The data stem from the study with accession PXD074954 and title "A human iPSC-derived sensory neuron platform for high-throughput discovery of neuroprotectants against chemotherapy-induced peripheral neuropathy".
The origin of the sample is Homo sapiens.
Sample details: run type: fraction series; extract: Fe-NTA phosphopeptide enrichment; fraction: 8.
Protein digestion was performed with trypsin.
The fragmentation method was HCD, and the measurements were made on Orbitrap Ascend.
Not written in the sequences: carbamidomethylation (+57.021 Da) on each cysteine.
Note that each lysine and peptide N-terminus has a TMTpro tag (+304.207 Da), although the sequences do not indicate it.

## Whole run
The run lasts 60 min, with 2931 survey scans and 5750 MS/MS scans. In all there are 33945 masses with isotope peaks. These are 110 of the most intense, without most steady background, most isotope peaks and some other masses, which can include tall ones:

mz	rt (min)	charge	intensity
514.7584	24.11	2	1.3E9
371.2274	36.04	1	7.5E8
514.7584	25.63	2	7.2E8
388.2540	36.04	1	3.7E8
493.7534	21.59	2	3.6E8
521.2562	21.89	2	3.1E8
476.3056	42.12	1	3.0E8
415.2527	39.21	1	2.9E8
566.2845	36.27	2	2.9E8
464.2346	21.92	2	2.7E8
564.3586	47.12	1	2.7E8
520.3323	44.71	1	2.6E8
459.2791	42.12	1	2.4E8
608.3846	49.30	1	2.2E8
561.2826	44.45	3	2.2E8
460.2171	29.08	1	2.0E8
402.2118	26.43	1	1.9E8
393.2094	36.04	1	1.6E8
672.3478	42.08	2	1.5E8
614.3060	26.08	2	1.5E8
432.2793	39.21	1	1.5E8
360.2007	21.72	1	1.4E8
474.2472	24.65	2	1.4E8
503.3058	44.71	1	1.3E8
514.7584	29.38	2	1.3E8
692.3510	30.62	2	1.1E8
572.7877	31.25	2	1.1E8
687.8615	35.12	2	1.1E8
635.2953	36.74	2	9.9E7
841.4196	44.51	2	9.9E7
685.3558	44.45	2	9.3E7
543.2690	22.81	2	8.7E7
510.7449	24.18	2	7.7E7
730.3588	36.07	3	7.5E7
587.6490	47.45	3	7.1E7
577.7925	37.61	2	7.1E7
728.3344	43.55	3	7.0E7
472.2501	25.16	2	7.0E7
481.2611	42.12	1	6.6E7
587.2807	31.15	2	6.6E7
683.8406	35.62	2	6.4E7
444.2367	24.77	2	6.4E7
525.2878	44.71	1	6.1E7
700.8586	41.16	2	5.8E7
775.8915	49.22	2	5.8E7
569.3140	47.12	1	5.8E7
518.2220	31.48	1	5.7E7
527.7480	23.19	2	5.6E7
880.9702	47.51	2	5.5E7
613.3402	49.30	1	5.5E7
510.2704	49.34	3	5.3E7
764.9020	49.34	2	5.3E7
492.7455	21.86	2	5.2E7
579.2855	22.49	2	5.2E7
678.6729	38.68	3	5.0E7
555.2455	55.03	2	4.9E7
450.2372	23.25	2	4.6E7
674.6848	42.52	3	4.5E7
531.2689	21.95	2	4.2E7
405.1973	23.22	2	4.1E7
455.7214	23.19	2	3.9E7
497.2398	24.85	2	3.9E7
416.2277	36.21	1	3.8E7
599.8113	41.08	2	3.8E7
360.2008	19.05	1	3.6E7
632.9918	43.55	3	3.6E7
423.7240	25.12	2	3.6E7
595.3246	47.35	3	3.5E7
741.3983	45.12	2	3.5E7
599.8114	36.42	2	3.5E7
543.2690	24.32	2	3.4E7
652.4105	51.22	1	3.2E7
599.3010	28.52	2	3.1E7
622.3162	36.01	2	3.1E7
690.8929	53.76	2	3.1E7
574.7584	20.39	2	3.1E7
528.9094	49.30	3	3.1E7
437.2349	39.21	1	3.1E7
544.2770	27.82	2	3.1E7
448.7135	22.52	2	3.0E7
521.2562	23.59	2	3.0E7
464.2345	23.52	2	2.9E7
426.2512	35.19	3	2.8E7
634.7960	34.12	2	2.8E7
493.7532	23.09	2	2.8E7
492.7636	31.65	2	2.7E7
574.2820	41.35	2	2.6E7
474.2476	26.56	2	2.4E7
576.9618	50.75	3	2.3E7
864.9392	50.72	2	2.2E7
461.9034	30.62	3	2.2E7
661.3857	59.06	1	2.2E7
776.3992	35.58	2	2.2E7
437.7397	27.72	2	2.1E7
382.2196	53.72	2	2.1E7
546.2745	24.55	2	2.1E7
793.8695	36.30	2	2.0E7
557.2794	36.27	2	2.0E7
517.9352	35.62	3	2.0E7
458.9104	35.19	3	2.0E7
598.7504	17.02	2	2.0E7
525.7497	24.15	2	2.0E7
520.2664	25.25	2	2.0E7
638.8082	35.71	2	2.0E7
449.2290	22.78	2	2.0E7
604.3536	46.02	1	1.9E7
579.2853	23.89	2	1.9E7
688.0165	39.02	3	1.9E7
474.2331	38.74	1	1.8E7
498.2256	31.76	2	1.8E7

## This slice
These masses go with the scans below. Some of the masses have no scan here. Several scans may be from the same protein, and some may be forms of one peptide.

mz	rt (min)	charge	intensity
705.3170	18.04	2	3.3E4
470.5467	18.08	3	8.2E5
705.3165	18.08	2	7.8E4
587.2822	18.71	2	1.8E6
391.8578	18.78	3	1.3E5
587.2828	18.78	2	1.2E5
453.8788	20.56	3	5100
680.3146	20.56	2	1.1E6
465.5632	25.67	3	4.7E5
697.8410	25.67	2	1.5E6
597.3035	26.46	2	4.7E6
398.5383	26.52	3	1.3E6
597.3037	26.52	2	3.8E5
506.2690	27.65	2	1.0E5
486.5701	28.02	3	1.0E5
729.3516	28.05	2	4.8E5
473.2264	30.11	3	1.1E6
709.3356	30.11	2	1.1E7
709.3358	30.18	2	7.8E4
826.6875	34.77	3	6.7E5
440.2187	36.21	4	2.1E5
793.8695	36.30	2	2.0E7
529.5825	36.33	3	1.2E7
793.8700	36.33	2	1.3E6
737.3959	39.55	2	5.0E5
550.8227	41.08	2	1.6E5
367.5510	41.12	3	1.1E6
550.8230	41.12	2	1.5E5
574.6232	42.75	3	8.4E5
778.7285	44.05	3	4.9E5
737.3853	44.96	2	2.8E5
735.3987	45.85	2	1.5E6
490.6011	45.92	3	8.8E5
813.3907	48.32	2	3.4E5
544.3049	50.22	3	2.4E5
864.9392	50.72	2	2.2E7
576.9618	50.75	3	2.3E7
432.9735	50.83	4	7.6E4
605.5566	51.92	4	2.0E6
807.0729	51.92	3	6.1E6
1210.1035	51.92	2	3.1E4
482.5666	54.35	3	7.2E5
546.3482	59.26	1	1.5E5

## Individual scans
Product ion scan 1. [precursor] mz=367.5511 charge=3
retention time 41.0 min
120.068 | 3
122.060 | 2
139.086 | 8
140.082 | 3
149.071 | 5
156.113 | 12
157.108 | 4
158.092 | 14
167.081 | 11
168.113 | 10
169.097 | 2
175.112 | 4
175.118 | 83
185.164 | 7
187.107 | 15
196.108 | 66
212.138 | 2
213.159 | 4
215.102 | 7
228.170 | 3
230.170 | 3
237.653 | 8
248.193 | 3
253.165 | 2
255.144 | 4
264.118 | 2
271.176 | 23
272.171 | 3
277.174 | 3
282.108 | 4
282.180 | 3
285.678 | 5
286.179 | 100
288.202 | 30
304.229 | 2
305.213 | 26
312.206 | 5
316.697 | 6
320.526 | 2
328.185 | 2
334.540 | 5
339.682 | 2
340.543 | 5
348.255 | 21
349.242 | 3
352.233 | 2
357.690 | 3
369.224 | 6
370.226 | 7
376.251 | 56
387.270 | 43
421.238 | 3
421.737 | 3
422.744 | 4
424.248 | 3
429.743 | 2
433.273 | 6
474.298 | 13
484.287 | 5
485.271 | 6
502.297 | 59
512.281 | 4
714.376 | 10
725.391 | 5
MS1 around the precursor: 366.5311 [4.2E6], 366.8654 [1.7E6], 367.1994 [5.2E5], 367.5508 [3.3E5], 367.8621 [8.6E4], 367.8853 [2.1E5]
Peak annotations:
int(S(-h2o)P-CO) 139.086
int(S(-h2o)P-H2O) 149.071
y1-H2O+ 157.108
y1-NH3+ 158.092
int(S(-h2o)P) 167.081
y1+ 175.118
int(VL-CO) 185.164
int(DV-CO) 187.107
int(VL) 213.159
int(DV) 215.102
y2-NH3+ 271.176
int(S(-h2o)PD) 282.108
y2+ 288.202
cleaved tag 305.213
int(DVL) 328.185
a1+ 348.255
b1+ 376.251
y3+ 387.270
b2+ 433.273
a3+ 474.298
b3-H2O+ 484.287
y4-NH3+ 485.271
b3+ 502.297
b5+ 714.376
y7+ 725.391
Best hit: AGS(-h2o)PDVLR [85%]

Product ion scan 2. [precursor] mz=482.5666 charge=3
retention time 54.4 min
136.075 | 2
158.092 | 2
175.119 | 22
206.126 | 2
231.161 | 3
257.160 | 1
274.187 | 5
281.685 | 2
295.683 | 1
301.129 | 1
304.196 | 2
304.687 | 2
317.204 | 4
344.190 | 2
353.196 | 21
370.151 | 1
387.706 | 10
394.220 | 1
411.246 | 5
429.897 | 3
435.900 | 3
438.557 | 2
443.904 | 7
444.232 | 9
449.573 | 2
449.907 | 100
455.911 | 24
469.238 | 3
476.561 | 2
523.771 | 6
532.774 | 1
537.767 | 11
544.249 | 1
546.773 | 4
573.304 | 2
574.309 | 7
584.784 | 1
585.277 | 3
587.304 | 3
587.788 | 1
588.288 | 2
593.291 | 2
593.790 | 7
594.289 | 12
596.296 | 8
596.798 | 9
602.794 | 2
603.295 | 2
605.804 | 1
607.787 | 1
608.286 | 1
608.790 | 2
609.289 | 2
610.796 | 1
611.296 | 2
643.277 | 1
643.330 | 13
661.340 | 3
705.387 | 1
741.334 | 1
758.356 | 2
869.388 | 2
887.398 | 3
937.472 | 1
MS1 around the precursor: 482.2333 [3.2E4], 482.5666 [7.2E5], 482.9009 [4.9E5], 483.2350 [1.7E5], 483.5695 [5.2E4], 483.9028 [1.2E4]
Peak annotations:
imm. Y 136.075
y1-NH3+ 158.092
y1+ 175.119
y3++ 206.126
b1++ 231.161
y2-NH3+ 257.160
y2+ 274.187
b2++ 295.683
int(YH) 301.129
b3-H2O++ 344.190
b3++ 353.196
b4-H3PO4++ 387.706
y3-NH3+ 394.220
y3+ 411.246
precursor-H3PO4+++ 449.907
b5-H3PO4++ 469.238
precursor-H2O+++ 476.561
b6-H3PO4++ 537.767
y4+ 574.309
b7-H3PO4++ 587.304
y5-H3PO4+ 643.330
b3+ 705.387
y6-H3PO4+ 758.356
y7-H3PO4+ 887.398
b5-H3PO4+ 937.472
Best hit: REDS(ph)YHVR [98%]

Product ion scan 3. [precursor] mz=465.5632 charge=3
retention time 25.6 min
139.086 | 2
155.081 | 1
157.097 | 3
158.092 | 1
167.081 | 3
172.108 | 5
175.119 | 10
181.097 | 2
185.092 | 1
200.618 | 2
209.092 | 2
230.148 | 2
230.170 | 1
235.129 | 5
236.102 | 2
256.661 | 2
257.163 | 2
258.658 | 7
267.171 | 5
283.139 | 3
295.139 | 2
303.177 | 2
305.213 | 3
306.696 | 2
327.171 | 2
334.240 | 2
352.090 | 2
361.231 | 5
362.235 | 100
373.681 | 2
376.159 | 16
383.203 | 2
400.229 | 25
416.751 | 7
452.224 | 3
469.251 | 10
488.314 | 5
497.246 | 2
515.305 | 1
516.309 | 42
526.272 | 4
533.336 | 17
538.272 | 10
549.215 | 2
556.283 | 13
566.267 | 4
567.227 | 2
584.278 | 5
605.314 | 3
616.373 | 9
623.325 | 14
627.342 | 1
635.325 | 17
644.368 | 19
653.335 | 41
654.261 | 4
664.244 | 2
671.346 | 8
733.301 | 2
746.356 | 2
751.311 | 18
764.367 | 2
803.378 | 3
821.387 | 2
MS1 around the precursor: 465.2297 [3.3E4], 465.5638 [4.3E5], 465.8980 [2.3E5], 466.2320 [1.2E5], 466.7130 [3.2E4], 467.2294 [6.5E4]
Peak annotations:
int(PG) 155.081
int(PS-CO) 157.097
y1-NH3+ 158.092
int(PS-H2O) 167.081
y1+ 175.119
int(PS) 185.092
y3++ 200.618
y4-H3PO4++ 235.129
int(PGQ) 283.139
y2+ 303.177
cleaved tag 305.213
y6-H3PO4++ 327.171
a1+ 334.240
int(PSS(ph)) 352.090
b1+ 362.235
y6++ 376.159
y3-NH3+ 383.203
y3+ 400.229
y4-H3PO4+ 469.251
a3+ 488.314
b3+ 516.309
y4-H2O+ 549.215
y5-H3PO4+ 556.283
y4+ 567.227
a4+ 616.373
b4-NH3+ 627.342
b4+ 644.368
y6-H3PO4+ 653.335
y5+ 654.261
y6-H2O+ 733.301
y6+ 751.311
Best hit: GPGQPSS(ph)PQR [99%]

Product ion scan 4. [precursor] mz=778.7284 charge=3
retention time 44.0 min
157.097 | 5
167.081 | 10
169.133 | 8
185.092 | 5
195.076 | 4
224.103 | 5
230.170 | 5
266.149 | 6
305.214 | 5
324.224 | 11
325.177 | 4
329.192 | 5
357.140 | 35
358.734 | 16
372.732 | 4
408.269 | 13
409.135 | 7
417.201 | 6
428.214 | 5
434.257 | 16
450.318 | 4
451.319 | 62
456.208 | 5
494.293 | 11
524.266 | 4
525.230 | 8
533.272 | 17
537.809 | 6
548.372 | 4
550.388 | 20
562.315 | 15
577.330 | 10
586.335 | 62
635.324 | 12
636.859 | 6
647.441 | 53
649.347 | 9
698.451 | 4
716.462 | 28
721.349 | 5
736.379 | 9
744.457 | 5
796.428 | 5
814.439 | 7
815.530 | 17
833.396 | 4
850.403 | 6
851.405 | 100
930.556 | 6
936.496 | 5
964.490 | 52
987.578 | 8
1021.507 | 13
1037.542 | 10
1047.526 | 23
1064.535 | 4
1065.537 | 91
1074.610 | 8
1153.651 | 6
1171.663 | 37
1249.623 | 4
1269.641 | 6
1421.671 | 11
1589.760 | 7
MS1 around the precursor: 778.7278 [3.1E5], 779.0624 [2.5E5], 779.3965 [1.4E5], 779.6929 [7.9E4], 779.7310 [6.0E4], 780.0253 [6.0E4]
Peak annotations:
int(PS-CO) 157.097
int(PS-H2O) 167.081
int(PS) 185.092
cleaved tag 305.214
y3++ 324.224
int(PSGD) 357.140
y4-H3PO4++ 358.734
y5-H3PO4++ 408.269
int(SDLT) 417.201
b1+ 434.257
y1+ 451.319
int(PSGDV) 456.208
y7-H3PO4++ 494.293
y8-H3PO4++ 537.809
y2+ 550.388
b2+ 562.315
y9-H3PO4++ 586.335
y9++ 635.324
y10-H3PO4++ 636.859
y3+ 647.441
b3+ 649.347
y4-H3PO4+ 716.462
b4+ 736.379
y4-H2O+ 796.428
y4+ 814.439
y5-H3PO4+ 815.530
b5-H2O+ 833.396
b5+ 851.405
y6-H3PO4+ 930.556
a6+ 936.496
b6+ 964.490
y7-H3PO4+ 987.578
a7+ 1037.542
b7-H2O+ 1047.526
b7+ 1065.537
y8-H3PO4+ 1074.610
y9-H3PO4+ 1171.663
b9+ 1249.623
y9+ 1269.641
b11+ 1421.671
b13-H3PO4+ 1589.760
Best hit: EQSSDLTPSGDVS(ph)PVK [99%]

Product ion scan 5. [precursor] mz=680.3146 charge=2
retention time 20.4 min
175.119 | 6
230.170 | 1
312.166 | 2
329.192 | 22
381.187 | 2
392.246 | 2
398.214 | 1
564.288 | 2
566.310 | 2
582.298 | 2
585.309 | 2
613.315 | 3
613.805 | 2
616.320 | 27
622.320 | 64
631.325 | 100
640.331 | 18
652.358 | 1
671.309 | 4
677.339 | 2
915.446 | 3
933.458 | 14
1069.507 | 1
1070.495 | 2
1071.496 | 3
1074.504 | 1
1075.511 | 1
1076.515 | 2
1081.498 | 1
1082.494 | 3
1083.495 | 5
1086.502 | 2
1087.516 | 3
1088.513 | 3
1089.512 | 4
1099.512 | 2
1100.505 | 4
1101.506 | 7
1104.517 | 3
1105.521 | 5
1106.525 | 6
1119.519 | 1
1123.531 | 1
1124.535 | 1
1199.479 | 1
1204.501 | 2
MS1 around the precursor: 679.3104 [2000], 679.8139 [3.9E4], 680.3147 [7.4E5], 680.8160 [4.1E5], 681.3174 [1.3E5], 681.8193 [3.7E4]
Peak annotations:
y1+ 175.119
y3-NH3+ 312.166
y3+ 329.192
b1+ 392.246
y4-H3PO4+ 398.214
b3+ 566.310
y6-H3PO4+ 582.298
precursor-H3PO4++ 631.325
precursor-H2O++ 671.309
b7-H3PO4+ 933.458
b9-H3PO4+ 1087.516
b9-H3PO4+ iso1 1088.513
b9-H3PO4+ iso2 1089.512
Best hit: SSSNPSS(ph)PGR [95%]

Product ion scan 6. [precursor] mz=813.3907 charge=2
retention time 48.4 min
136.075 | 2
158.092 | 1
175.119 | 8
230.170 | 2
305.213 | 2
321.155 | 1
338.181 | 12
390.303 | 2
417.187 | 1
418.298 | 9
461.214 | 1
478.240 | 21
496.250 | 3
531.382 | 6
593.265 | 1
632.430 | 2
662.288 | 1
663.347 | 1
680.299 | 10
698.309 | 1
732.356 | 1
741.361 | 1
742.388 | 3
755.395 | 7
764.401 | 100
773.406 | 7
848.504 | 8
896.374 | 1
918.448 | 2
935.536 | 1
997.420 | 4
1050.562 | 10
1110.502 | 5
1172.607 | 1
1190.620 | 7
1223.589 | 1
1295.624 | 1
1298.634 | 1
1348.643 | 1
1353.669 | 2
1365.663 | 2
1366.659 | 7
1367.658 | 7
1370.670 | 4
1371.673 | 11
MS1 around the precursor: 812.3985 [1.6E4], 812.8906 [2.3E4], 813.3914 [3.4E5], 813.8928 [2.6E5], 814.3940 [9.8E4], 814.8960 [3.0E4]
Peak annotations:
imm. Y 136.075
y1-NH3+ 158.092
y1+ 175.119
cleaved tag 305.213
y2-NH3+ 321.155
y2+ 338.181
a1+ 390.303
b1+ 418.298
y4-H3PO4+ 478.240
b2+ 531.382
y5-H3PO4+ 593.265
b3+ 632.430
y6-H3PO4+ 680.299
precursor-H3PO4++ 764.401
b5+ 848.504
y8-H3PO4+ 896.374
b6+ 935.536
y9-H3PO4+ 997.420
b7+ 1050.562
y10-H3PO4+ 1110.502
b9-H3PO4+ 1190.620
Best hit: LITTDSDGT(ph)YR [99%]

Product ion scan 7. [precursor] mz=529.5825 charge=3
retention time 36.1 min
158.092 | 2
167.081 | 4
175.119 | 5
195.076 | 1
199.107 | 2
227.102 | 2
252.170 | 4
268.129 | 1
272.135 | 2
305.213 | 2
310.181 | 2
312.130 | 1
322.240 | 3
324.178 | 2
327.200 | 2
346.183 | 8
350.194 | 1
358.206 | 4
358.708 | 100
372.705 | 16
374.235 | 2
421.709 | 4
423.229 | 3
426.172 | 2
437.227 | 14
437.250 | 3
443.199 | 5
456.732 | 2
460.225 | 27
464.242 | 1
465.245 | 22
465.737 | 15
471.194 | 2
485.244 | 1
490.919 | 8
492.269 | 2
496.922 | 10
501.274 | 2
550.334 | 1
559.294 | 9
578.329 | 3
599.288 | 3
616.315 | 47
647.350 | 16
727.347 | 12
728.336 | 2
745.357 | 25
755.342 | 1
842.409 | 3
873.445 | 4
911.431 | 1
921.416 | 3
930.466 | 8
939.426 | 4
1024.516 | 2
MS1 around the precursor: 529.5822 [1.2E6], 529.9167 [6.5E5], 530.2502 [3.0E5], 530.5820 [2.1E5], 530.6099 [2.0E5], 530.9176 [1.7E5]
Peak annotations:
y1-NH3+ 158.092
y1+ 175.119
int(PE-CO) 199.107
int(PE) 227.102
y2-NH3+ 272.135
cleaved tag 305.213
y3+ 346.183
y8++ 421.709
a1+ 437.250
y4-NH3+ 443.199
y4+ 460.225
b1+ 465.245
precursor-H3PO4+++ 496.922
a2+ 550.334
y5+ 559.294
b2+ 578.329
y6-NH3+ 599.288
y6+ 616.315
b3-H3PO4+ 647.350
y7-H2O+ 727.347
y7-NH3+ 728.336
y7+ 745.357
y8+ 842.409
b5-H3PO4+ 873.445
y9-H3PO4+ 911.431
b6-H3PO4+ 930.466
y10-H3PO4+ 1024.516
Best hit: CIS(ph)PEGVNGNR [99%]

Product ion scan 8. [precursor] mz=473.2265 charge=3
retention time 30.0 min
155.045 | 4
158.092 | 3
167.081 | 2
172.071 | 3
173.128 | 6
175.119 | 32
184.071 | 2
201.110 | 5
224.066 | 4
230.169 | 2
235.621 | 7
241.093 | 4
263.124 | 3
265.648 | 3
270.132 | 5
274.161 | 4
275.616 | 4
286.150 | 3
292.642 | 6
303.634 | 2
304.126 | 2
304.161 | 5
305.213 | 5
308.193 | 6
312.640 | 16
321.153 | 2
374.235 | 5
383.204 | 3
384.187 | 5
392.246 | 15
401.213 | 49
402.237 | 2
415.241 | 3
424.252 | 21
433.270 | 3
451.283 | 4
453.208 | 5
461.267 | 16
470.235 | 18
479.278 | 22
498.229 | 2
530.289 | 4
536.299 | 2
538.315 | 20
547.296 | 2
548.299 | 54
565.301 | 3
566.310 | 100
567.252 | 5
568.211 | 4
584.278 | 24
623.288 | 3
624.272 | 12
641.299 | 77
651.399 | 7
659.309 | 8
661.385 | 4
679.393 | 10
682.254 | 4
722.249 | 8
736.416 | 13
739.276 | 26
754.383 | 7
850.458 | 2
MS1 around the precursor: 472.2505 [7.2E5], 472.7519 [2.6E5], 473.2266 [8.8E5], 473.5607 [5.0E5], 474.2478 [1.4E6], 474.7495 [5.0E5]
Peak annotations:
y1-NH3+ 158.092
int(GN) 172.071
y1+ 175.119
y3++ 201.110
y4-H3PO4++ 235.621
y2-H2O+ 286.150
y5-H3PO4++ 292.642
y2+ 304.161
cleaved tag 305.213
y6-H3PO4++ 321.153
y3-H2O+ 383.204
y3-NH3+ 384.187
b1+ 392.246
y3+ 401.213
a2+ 451.283
b2-H2O+ 461.267
y4-H3PO4+ 470.235
b2+ 479.278
a3+ 538.315
b3-H2O+ 548.299
b3+ 566.310
y4+ 568.211
y5-H3PO4+ 584.278
y6-H3PO4+ 641.299
a4+ 651.399
b4-H2O+ 661.385
b4+ 679.393
y5+ 682.254
y6-NH3+ 722.249
b5+ 736.416
y6+ 739.276
y7-H3PO4+ 754.383
b6+ 850.458
Best hit: SSSLGNS(ph)PER [99%]

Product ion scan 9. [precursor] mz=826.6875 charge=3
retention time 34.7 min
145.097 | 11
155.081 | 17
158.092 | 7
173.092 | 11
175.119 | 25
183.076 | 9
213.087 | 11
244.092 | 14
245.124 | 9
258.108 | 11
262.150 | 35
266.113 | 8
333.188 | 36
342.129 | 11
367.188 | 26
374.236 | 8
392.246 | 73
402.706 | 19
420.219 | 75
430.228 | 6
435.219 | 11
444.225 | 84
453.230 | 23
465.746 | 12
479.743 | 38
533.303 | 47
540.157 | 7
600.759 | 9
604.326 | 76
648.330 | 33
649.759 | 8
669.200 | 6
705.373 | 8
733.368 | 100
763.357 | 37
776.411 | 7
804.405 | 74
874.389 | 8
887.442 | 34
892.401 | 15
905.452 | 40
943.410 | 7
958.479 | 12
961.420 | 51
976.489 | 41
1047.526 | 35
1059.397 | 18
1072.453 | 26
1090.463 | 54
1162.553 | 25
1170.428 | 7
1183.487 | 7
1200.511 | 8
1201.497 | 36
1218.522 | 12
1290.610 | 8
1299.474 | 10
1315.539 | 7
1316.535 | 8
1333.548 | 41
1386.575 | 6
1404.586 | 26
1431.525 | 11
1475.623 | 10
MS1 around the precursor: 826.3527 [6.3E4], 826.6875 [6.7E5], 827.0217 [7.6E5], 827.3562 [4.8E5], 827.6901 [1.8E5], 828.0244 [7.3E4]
Peak annotations:
int(AT-CO) 145.097
int(AT-H2O) 155.081
y1-NH3+ 158.092
int(AT) 173.092
y1+ 175.119
int(PD) 213.087
int(DQ) 244.092
y2-NH3+ 245.124
int(QE) 258.108
y2+ 262.150
y3+ 333.188
int(PDE) 342.129
b1+ 392.246
y4+ 420.219
y5+ 533.303
b3+ 604.326
y6+ 648.330
a4+ 705.373
b4+ 733.368
y7+ 763.357
a5+ 776.411
b5+ 804.405
y8-H2O+ 874.389
b6-H2O+ 887.442
y8+ 892.401
b6+ 905.452
b7-H2O+ 958.479
y9-H3PO4+ 961.420
b7+ 976.489
b8+ 1047.526
y9+ 1059.397
y10-H3PO4+ 1090.463
b9+ 1162.553
y10-H2O+ 1170.428
y11-H3PO4+ 1218.522
b10+ 1290.610
y11-NH3+ 1299.474
y12-H3PO4+ 1333.548
y13-H3PO4+ 1404.586
y12+ 1431.525
y14-H3PO4+ 1475.623
Best hit: SPDEATAADQES(ph)EDDLSASR [99%]

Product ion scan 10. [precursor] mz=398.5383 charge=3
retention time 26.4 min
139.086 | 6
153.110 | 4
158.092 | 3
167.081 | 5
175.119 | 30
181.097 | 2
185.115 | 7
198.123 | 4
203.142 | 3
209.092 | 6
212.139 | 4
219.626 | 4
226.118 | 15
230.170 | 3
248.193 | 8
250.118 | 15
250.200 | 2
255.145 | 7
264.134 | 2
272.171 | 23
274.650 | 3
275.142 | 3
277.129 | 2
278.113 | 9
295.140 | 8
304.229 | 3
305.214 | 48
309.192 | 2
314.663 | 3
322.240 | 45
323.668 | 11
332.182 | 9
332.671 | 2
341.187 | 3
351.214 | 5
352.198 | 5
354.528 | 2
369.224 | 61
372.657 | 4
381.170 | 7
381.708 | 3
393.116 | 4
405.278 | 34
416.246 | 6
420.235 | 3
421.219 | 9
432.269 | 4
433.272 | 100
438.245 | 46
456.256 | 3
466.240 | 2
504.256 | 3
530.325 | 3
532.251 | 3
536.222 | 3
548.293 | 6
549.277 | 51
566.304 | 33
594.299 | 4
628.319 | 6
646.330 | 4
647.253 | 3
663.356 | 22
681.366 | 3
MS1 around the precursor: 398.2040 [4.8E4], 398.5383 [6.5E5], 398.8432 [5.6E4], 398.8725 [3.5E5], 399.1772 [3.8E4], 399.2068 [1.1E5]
Peak annotations:
y1-NH3+ 158.092
y1+ 175.119
y3++ 185.115
int(PQ-CO) 198.123
y4-H3PO4++ 219.626
int(PQ) 226.118
y2-NH3+ 255.145
y2+ 272.171
cleaved tag 305.214
y6-H3PO4++ 332.182
y3-H2O+ 351.214
y3-NH3+ 352.198
y3+ 369.224
y6-NH3++ 372.657
y6++ 381.170
int(PQS(ph)) 393.116
a1+ 405.278
b1+ 433.272
y4-H3PO4+ 438.245
b2+ 530.325
y4+ 536.222
y5-H3PO4+ 566.304
y5-NH3+ 647.253
y6-H3PO4+ 663.356
Best hit: QPQS(ph)PPR [99%]

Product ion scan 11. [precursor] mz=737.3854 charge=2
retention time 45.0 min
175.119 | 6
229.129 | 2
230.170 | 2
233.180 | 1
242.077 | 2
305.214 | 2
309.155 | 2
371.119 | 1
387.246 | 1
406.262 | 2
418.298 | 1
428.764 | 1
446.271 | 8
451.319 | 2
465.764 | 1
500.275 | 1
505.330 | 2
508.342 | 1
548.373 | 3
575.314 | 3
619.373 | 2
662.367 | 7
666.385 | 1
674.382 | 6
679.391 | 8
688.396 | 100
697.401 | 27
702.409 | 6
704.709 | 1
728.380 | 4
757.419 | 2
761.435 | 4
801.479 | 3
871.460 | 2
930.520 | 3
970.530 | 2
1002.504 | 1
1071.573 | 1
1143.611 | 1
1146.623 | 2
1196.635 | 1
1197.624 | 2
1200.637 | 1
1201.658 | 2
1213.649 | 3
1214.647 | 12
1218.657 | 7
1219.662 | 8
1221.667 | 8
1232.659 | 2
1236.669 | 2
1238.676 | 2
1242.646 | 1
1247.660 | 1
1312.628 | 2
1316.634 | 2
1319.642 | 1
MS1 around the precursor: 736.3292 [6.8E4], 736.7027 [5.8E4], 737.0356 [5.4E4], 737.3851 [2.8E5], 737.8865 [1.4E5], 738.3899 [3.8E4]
Peak annotations:
y1+ 175.119
y2-NH3+ 229.129
cleaved tag 305.214
b1+ 406.262
y4+ 446.271
b2+ 505.330
y5+ 575.314
b3+ 619.373
y6+ 674.382
precursor-H3PO4++ 688.396
b4-H3PO4+ 702.409
precursor-H2O++ 728.380
y7-H3PO4+ 757.419
b5-H3PO4+ 801.479
y8-H3PO4+ 871.460
b6-H3PO4+ 930.520
y9-H3PO4+ 970.530
Best hit: TVNT(ph)VESLAR [99%]

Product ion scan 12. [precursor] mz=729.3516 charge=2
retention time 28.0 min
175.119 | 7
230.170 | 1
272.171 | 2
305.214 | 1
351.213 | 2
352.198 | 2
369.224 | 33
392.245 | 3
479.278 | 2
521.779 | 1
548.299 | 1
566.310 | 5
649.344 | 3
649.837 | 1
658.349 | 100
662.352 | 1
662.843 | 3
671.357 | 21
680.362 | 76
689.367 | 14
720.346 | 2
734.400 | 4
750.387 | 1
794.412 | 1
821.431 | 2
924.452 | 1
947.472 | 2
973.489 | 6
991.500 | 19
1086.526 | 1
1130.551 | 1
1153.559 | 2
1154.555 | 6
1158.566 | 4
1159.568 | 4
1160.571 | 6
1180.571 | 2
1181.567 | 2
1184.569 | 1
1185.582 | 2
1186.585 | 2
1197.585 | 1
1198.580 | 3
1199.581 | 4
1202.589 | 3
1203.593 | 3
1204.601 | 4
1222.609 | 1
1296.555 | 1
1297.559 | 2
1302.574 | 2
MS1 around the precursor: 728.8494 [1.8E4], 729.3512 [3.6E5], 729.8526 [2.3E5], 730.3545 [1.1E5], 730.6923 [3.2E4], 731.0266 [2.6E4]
Peak annotations:
y1+ 175.119
y2+ 272.171
cleaved tag 305.214
y3-H2O+ 351.213
y3-NH3+ 352.198
y3+ 369.224
b1+ 392.245
b2+ 479.278
b3-H2O+ 548.299
b3+ 566.310
precursor-H3PO4++ 680.362
precursor-H2O++ 720.346
b5+ 734.400
y8-H3PO4+ 794.412
b6+ 821.431
b8-H3PO4+ 991.500
Best hit: SSSPASTS(ph)PPR [90%]; SSSPAST(ph)SPPR [5%]
Too few site-determining ions to place the modification firmly.

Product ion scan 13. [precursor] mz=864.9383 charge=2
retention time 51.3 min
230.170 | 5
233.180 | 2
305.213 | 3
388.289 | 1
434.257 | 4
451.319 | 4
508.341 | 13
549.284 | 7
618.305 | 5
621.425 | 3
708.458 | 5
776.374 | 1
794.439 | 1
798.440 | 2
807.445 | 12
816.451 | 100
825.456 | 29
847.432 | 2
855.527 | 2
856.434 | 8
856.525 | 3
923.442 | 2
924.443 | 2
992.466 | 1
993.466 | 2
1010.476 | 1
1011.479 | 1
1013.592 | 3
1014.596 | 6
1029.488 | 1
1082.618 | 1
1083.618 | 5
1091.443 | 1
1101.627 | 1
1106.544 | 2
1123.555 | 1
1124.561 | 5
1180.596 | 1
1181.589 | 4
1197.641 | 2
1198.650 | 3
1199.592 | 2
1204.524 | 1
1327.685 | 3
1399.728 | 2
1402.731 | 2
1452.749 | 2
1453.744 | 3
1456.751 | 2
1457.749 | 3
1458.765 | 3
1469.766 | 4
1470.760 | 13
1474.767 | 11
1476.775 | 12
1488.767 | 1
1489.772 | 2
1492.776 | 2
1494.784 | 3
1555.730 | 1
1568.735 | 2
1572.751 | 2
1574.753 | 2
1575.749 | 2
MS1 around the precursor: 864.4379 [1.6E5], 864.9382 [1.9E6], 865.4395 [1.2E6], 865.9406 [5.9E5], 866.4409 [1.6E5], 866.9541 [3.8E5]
Peak annotations:
cleaved tag 305.213
b1+ 434.257
y1+ 451.319
y2+ 508.341
b2+ 549.284
b3-H3PO4+ 618.305
y3+ 621.425
y4+ 708.458
b5-H3PO4+ 776.374
y5+ 855.527
precursor-NH3++ 856.434
b6-H3PO4+ 923.442
b6-H3PO4+ iso1 924.443
b7-H3PO4+ 1010.476
b7-H3PO4+ iso1 1011.479
y7+ 1013.592
y8-H3PO4+ 1082.618
b8-H3PO4+ 1123.555
y8+ 1180.596
y9-H3PO4+ 1197.641
Best hit: EDS(ph)GTFSLGK [95%]

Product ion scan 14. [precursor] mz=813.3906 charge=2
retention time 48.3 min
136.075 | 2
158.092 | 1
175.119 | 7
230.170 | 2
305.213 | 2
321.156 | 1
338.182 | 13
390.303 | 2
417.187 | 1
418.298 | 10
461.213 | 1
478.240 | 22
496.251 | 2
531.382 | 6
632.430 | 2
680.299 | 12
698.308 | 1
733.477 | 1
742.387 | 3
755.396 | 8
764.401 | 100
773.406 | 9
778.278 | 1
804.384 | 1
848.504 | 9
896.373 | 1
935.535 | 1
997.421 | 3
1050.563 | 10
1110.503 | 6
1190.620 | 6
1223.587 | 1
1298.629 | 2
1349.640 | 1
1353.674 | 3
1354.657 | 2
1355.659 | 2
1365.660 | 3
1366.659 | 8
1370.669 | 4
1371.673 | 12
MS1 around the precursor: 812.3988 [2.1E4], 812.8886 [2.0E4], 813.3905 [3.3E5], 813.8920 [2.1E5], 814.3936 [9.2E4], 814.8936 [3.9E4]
The same precursor as scan 6 and at about the same time. Shared peaks include scan 6's b1+, b2+, b3+, b5+, b6+, b7+, y1+ and y2+.
Peak annotations:
imm. Y 136.075
y1-NH3+ 158.092
y1+ 175.119
cleaved tag 305.213
y2-NH3+ 321.156
y2+ 338.182
a1+ 390.303
b1+ 418.298
y4-H3PO4+ 478.240
b2+ 531.382
b3+ 632.430
y6-H3PO4+ 680.299
b4+ 733.477
precursor-H3PO4++ 764.401
y6+ 778.278
precursor-H2O++ 804.384
b5+ 848.504
y8-H3PO4+ 896.373
b6+ 935.535
y9-H3PO4+ 997.421
b7+ 1050.563
y10-H3PO4+ 1110.503
b9-H3PO4+ 1190.620
b10-H3PO4+ 1353.674
Best hit: LITTDSDGT(ph)YR [99%]

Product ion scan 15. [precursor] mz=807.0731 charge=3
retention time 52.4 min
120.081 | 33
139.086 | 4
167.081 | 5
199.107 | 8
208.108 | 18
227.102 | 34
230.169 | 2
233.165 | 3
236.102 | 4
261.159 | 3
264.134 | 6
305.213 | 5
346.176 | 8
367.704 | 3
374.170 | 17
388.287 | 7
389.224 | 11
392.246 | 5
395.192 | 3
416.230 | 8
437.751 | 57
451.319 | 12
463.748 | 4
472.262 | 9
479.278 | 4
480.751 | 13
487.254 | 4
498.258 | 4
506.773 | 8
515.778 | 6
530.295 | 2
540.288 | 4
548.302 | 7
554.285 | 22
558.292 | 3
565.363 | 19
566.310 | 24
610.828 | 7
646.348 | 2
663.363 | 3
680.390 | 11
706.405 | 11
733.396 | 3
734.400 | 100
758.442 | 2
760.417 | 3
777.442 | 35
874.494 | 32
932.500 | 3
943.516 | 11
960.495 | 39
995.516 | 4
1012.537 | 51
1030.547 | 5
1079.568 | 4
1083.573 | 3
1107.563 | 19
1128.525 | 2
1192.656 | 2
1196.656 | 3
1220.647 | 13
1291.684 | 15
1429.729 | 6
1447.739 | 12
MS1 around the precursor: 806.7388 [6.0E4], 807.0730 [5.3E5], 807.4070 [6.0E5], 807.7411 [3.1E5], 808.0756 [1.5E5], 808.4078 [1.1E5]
Peak annotations:
imm. F 120.081
int(PE-CO) 199.107
int(PE) 227.102
int(FL-CO) 233.165
int(FL) 261.159
cleaved tag 305.213
int(PEF) 374.170
y4++ 389.224
b1+ 392.246
int(PAPE) 395.192
y5++ 437.751
y1+ 451.319
y6-H3PO4++ 472.262
b2+ 479.278
int(PEFL) 487.254
y7-H3PO4++ 515.778
b3-H2O+ 548.302
int(PEFLA) 558.292
y2+ 565.363
b3+ 566.310
b4+ 663.363
y3+ 680.390
a5+ 706.405
b5+ 734.400
y4-NH3+ 760.417
y4+ 777.442
y5+ 874.494
a7+ 932.500
y6-H3PO4+ 943.516
b7+ 960.495
y7-H3PO4+ 1030.547
a8+ 1079.568
b8+ 1107.563
y7+ 1128.525
a9+ 1192.656
b9+ 1220.647
b10+ 1291.684
b12-H3PO4+ 1447.739
Best hit: SSSPAPEFLASS(ph)PPDNK [99%]

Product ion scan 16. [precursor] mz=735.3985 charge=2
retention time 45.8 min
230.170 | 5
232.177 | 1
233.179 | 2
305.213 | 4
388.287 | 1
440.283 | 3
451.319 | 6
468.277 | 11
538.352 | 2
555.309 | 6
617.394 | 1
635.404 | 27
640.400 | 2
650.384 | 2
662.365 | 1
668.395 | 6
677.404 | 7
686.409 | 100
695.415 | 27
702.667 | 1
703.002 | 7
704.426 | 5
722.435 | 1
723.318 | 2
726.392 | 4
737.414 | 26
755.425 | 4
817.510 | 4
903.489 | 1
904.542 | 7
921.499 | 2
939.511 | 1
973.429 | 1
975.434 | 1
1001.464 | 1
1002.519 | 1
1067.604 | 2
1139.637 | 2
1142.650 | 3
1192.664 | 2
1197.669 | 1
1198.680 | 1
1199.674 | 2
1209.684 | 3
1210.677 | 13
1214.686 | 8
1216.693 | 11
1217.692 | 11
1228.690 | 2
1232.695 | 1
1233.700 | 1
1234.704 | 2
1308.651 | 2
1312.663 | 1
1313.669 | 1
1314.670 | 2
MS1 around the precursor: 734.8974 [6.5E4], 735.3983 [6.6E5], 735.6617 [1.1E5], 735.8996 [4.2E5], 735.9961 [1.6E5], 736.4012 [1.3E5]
Peak annotations:
cleaved tag 305.213
a1+ 440.283
y1+ 451.319
b1+ 468.277
y2+ 538.352
b2+ 555.309
y3-H2O+ 617.394
y3+ 635.404
a3+ 640.400
b3-H2O+ 650.384
b3+ 668.395
precursor-H3PO4++ 686.409
y4-H3PO4+ 704.426
precursor-H2O++ 726.392
b4-H3PO4+ 737.414
y5-H3PO4+ 817.510
y6-H3PO4+ 904.542
b6-H3PO4+ 921.499
b6-H2O+ 1001.464
y6+ 1002.519
Best hit: YSLS(ph)PSK [99%]

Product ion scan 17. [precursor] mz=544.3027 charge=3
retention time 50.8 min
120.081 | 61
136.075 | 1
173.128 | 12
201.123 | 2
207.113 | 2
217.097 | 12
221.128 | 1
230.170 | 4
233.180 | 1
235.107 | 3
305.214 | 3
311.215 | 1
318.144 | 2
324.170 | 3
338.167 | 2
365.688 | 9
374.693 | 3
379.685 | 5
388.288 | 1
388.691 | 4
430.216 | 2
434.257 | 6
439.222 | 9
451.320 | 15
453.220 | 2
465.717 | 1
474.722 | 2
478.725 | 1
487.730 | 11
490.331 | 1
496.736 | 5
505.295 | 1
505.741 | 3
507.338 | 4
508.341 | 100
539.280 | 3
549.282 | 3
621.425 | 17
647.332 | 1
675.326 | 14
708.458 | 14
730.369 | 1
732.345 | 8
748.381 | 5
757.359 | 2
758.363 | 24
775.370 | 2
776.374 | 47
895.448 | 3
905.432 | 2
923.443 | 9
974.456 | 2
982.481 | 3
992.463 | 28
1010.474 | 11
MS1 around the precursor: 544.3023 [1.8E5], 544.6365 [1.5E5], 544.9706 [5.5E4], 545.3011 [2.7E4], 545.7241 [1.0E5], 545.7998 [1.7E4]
Against scan 13, the neutral mass is about 97.98 Da lighter. Recurring here: that scan's b1+, b2+, y1+, y2+, y3+ and y4+.
Peak annotations:
imm. F 120.081
int(SL-CO) 173.128
int(SL) 201.123
int(FS-CO) 207.113
int(FS-H2O) 217.097
int(FS) 235.107
cleaved tag 305.214
y3++ 311.215
b1+ 434.257
y1+ 451.320
y2-H2O+ 490.331
y2+ 508.341
b2+ 549.282
y3+ 621.425
a4+ 647.332
b4+ 675.326
y4+ 708.458
a5+ 748.381
b5-H2O+ 758.363
b5+ 776.374
a6+ 895.448
b6-H2O+ 905.432
b6+ 923.443
a7+ 982.481
b7-H2O+ 992.463
b7+ 1010.474
Best hit: EDS(-h2o)GTFSLGK [85%]; EDSGT(-h2o)FSLGK [5%]
Too few site-determining ions to place the modification firmly.

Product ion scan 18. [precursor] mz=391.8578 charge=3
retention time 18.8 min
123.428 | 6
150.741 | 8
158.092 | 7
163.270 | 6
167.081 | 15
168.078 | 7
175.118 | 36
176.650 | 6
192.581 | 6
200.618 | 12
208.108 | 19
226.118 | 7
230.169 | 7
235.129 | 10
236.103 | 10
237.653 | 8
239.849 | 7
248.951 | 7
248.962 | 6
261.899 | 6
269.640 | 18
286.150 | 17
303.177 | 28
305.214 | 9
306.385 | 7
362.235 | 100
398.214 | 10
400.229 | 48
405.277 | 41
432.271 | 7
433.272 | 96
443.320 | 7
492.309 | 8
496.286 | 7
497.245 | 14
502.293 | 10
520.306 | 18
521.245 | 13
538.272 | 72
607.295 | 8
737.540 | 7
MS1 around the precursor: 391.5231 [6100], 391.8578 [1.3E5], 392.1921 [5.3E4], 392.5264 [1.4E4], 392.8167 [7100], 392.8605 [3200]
Peak annotations:
y1-NH3+ 158.092
y1+ 175.118
y3++ 200.618
int(PQ) 226.118
y4-H3PO4++ 235.129
y2-NH3+ 286.150
y2+ 303.177
cleaved tag 305.214
b1+ 362.235
y3+ 400.229
a2+ 405.277
b2+ 433.272
a3+ 492.309
b3-H2O+ 502.293
b3+ 520.306
Best hit: GASSS(ph)PQR [95%]

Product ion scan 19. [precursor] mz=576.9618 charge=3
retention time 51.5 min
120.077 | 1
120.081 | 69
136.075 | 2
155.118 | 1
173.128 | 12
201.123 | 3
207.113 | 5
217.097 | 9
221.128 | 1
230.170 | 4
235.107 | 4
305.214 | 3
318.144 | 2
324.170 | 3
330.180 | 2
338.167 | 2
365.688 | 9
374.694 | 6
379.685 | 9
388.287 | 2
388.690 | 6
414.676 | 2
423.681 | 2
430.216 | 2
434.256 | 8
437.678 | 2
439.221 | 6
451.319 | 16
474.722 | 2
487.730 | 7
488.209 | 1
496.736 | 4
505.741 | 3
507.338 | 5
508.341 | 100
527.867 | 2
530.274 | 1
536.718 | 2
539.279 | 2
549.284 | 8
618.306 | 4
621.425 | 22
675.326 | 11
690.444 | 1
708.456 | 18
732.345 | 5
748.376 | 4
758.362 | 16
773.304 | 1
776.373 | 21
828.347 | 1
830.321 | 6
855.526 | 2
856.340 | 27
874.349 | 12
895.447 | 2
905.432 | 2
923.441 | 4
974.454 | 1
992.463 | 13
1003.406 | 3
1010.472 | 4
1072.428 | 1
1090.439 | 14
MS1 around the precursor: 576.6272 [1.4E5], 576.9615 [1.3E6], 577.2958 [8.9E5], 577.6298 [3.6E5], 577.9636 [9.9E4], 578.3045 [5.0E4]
The same neutral mass as scan 13, in a different charge state and at about the same time. Recurring here: that scan's b1+, b2+, y1+, y2+, y3+, y4+ and y5+.
Peak annotations:
imm. F 120.081
int(SL-CO) 173.128
int(SL) 201.123
int(FS-CO) 207.113
int(FS-H2O) 217.097
int(FS) 235.107
cleaved tag 305.214
b1+ 434.256
y1+ 451.319
y2+ 508.341
b2+ 549.284
b3-H3PO4+ 618.306
y3+ 621.425
b4-H3PO4+ 675.326
y4-H2O+ 690.444
y4+ 708.456
b4+ 773.304
b5-H3PO4+ 776.373
y5+ 855.526
b5-H2O+ 856.340
b5+ 874.349
b6-H3PO4+ 923.441
b6-H2O+ 1003.406
b7-H3PO4+ 1010.472
b7-H2O+ 1090.439
Best hit: EDS(ph)GTFSLGK [99%]

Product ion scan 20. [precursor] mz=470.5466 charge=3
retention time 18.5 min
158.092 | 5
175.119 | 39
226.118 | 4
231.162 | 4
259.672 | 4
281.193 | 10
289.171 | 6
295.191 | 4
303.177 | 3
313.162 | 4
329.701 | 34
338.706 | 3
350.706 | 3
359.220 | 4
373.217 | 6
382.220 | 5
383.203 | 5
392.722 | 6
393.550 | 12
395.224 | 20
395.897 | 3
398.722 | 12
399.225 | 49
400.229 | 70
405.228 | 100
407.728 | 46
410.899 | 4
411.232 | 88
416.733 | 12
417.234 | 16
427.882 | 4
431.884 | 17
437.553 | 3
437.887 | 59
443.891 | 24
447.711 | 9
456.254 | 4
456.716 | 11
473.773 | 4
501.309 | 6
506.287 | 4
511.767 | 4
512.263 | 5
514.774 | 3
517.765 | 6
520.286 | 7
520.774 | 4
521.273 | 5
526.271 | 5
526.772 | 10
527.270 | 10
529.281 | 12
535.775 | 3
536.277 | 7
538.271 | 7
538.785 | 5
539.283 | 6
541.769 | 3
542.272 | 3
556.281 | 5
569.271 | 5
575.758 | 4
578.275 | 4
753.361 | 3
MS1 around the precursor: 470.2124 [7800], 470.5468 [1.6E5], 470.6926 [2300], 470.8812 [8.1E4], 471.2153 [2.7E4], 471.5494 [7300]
Against scan 18, this peptide measures about 236.07 Da heavier. Shared peaks include that scan's y1+, y2+ and y3+.
Peak annotations:
y1-NH3+ 158.092
y1+ 175.119
b1++ 231.162
b2++ 259.672
b3++ 295.191
y2+ 303.177
b4-H3PO4++ 329.701
b5-H3PO4++ 373.217
y3-H2O+ 382.220
y3-NH3+ 383.203
y3+ 400.229
precursor-H3PO4+++ 437.887
b6-H3PO4++ 456.716
b2-NH3+ 501.309
y5-H3PO4+ 556.281
b8-H3PO4++ 569.271
Best hit: RGAS(ph)SS(ph)PQR [95%]

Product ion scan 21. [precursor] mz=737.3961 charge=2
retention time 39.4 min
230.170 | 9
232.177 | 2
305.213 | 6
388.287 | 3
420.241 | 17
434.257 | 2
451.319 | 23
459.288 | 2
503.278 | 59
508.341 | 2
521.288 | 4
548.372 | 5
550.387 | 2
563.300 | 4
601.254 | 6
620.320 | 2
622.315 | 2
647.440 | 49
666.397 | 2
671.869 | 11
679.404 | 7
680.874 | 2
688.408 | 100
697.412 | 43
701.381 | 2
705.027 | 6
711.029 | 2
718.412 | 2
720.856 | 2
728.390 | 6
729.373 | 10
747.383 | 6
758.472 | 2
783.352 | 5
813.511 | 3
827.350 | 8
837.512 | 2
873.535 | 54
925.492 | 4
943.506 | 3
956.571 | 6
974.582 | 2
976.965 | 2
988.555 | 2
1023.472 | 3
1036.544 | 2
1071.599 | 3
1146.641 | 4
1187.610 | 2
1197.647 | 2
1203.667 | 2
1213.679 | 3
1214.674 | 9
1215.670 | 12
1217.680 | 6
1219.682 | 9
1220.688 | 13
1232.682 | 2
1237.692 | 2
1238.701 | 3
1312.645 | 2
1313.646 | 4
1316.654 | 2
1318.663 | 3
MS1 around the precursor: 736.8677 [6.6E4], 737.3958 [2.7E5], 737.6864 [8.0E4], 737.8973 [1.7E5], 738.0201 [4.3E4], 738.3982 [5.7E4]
Peak annotations:
cleaved tag 305.213
b1+ 420.241
y1+ 451.319
b2-H3PO4+ 503.278
y2+ 550.387
b2+ 601.254
y3+ 647.440
precursor-H3PO4++ 688.408
precursor-H2O++ 728.390
b4-H3PO4+ 729.373
y4-H2O+ 758.472
b4+ 827.350
y5+ 873.535
b6-H3PO4+ 925.492
y6-H3PO4+ 956.571
b6+ 1023.472
y6-H2O+ 1036.544
Best hit: DT(ph)PEPVK [99%]

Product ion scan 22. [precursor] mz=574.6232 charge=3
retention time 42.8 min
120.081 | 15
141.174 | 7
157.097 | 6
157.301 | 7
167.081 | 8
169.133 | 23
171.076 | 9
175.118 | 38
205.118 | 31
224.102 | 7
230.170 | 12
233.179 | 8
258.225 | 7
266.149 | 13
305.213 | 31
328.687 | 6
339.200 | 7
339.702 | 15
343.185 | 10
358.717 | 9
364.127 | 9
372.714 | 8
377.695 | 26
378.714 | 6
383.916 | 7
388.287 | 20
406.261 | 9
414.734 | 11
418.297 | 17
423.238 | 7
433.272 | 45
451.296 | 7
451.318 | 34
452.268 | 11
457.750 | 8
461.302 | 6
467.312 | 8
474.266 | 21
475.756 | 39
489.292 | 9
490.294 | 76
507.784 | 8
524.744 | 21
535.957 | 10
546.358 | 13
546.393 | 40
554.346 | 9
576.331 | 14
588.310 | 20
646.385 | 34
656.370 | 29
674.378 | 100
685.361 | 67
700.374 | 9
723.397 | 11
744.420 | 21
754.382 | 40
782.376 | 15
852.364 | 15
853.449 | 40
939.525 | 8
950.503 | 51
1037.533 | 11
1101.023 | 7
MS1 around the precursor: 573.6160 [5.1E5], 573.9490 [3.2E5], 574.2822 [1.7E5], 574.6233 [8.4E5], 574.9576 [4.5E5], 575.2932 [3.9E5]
Peak annotations:
y1+ 175.118
cleaved tag 305.213
y6++ 343.185
int(PVS(ph)) 364.127
y7-H3PO4++ 377.695
b1+ 433.272
y4+ 474.266
y9-H3PO4++ 475.756
b2+ 490.294
y9++ 524.744
y5+ 588.310
a4+ 646.385
b4-H2O+ 656.370
b4+ 674.378
y6+ 685.361
y7-H3PO4+ 754.382
y7+ 852.364
y8-H3PO4+ 853.449
b7-H3PO4+ 939.525
y9-H3PO4+ 950.503
y10-H3PO4+ 1037.533
Best hit: QGPSPVS(ph)PNALDR [99%]

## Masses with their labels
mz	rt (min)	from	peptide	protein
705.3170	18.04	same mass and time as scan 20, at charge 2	RGAS(ph)SS(ph)PQR	SRRM1
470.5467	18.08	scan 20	RGAS(ph)SS(ph)PQR	SRRM1
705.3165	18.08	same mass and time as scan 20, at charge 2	RGAS(ph)SS(ph)PQR	SRRM1
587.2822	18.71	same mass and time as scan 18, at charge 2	GASSS(ph)PQR	SRRM1
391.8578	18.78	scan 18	GASSS(ph)PQR	SRRM1
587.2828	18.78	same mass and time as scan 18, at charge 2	GASSS(ph)PQR	SRRM1
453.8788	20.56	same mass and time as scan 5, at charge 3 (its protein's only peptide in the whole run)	SSSNPSS(ph)PGR	PDS5B (rests on one peptide)
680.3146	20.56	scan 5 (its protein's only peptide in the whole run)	SSSNPSS(ph)PGR	PDS5B (rests on one peptide)
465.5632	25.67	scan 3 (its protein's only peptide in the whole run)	GPGQPSS(ph)PQR	CD2BP2 (rests on one peptide)
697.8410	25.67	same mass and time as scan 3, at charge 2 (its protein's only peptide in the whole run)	GPGQPSS(ph)PQR	CD2BP2 (rests on one peptide)
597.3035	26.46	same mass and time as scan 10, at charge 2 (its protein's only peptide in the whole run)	QPQS(ph)PPR	PCNT (rests on one peptide)
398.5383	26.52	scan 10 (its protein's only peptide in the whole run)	QPQS(ph)PPR	PCNT (rests on one peptide)
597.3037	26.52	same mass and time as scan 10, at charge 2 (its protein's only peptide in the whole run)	QPQS(ph)PPR	PCNT (rests on one peptide)
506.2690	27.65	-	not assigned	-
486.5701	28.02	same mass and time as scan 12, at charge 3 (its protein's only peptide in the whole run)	SSSPASTS(ph)PPR (site uncertain)	TCP11L2 (rests on one peptide)
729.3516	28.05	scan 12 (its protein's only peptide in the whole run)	SSSPASTS(ph)PPR (site uncertain)	TCP11L2 (rests on one peptide)
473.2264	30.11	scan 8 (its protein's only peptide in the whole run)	SSSLGNS(ph)PER	ATAT1 (rests on one peptide)
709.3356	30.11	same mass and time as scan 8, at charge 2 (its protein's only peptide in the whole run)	SSSLGNS(ph)PER	ATAT1 (rests on one peptide)
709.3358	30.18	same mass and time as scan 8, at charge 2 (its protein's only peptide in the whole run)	SSSLGNS(ph)PER	ATAT1 (rests on one peptide)
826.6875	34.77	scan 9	SPDEATAADQES(ph)EDDLSASR	FARP1
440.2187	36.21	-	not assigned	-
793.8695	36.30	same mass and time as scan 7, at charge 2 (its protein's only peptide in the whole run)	CIS(ph)PEGVNGNR	DCLK2 (rests on one peptide)
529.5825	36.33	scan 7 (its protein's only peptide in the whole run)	CIS(ph)PEGVNGNR	DCLK2 (rests on one peptide)
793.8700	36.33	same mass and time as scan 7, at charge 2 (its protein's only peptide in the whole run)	CIS(ph)PEGVNGNR	DCLK2 (rests on one peptide)
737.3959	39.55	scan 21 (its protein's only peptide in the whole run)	DT(ph)PEPVK	YLPM1 (rests on one peptide)
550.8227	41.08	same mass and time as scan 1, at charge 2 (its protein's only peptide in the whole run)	AGS(-h2o)PDVLR	ZNF740 (rests on one peptide)
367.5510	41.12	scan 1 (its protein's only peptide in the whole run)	AGS(-h2o)PDVLR	ZNF740 (rests on one peptide)
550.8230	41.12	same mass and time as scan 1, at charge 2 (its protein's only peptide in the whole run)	AGS(-h2o)PDVLR	ZNF740 (rests on one peptide)
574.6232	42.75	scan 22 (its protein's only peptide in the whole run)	QGPSPVS(ph)PNALDR	DAB2IP (rests on one peptide)
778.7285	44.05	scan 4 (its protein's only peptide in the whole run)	EQSSDLTPSGDVS(ph)PVK	DGCR8 (rests on one peptide)
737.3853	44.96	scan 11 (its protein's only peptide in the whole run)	TVNT(ph)VESLAR	OTUD7A (rests on one peptide)
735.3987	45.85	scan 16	YSLS(ph)PSK	RANBP2 (or a close relative)
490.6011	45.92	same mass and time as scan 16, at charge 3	YSLS(ph)PSK	RANBP2 (or a close relative)
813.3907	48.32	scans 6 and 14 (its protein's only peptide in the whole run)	LITTDSDGT(ph)YR	KIAA1549 (rests on one peptide)
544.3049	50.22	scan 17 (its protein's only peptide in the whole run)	EDS(-h2o)GTFSLGK (site uncertain)	PRKRA (rests on one peptide)
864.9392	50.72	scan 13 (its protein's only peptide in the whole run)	EDS(ph)GTFSLGK	PRKRA (rests on one peptide)
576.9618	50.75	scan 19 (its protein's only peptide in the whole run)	EDS(ph)GTFSLGK	PRKRA (rests on one peptide)
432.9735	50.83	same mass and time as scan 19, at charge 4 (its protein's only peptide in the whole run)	EDS(ph)GTFSLGK	PRKRA (rests on one peptide)
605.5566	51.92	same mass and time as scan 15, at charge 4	SSSPAPEFLASS(ph)PPDNK	FARP1
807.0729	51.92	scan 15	SSSPAPEFLASS(ph)PPDNK	FARP1
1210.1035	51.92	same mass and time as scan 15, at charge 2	SSSPAPEFLASS(ph)PPDNK	FARP1
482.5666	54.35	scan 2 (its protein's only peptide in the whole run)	REDS(ph)YHVR	CLK2 (rests on one peptide)
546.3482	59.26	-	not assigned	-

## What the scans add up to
- Scans 9 and 15: 2 peptides of FERM, ARHGEF and pleckstrin domain-containing protein 1 (FARP1, Q9Y4F1). These scans cover residues 861-897 of its 1045 residues.
- Scans 18 and 20: 2 peptides of Serine/arginine repetitive matrix protein 1 (SRRM1, Q8IYB3). These scans cover residues 702-710 of its 904 residues.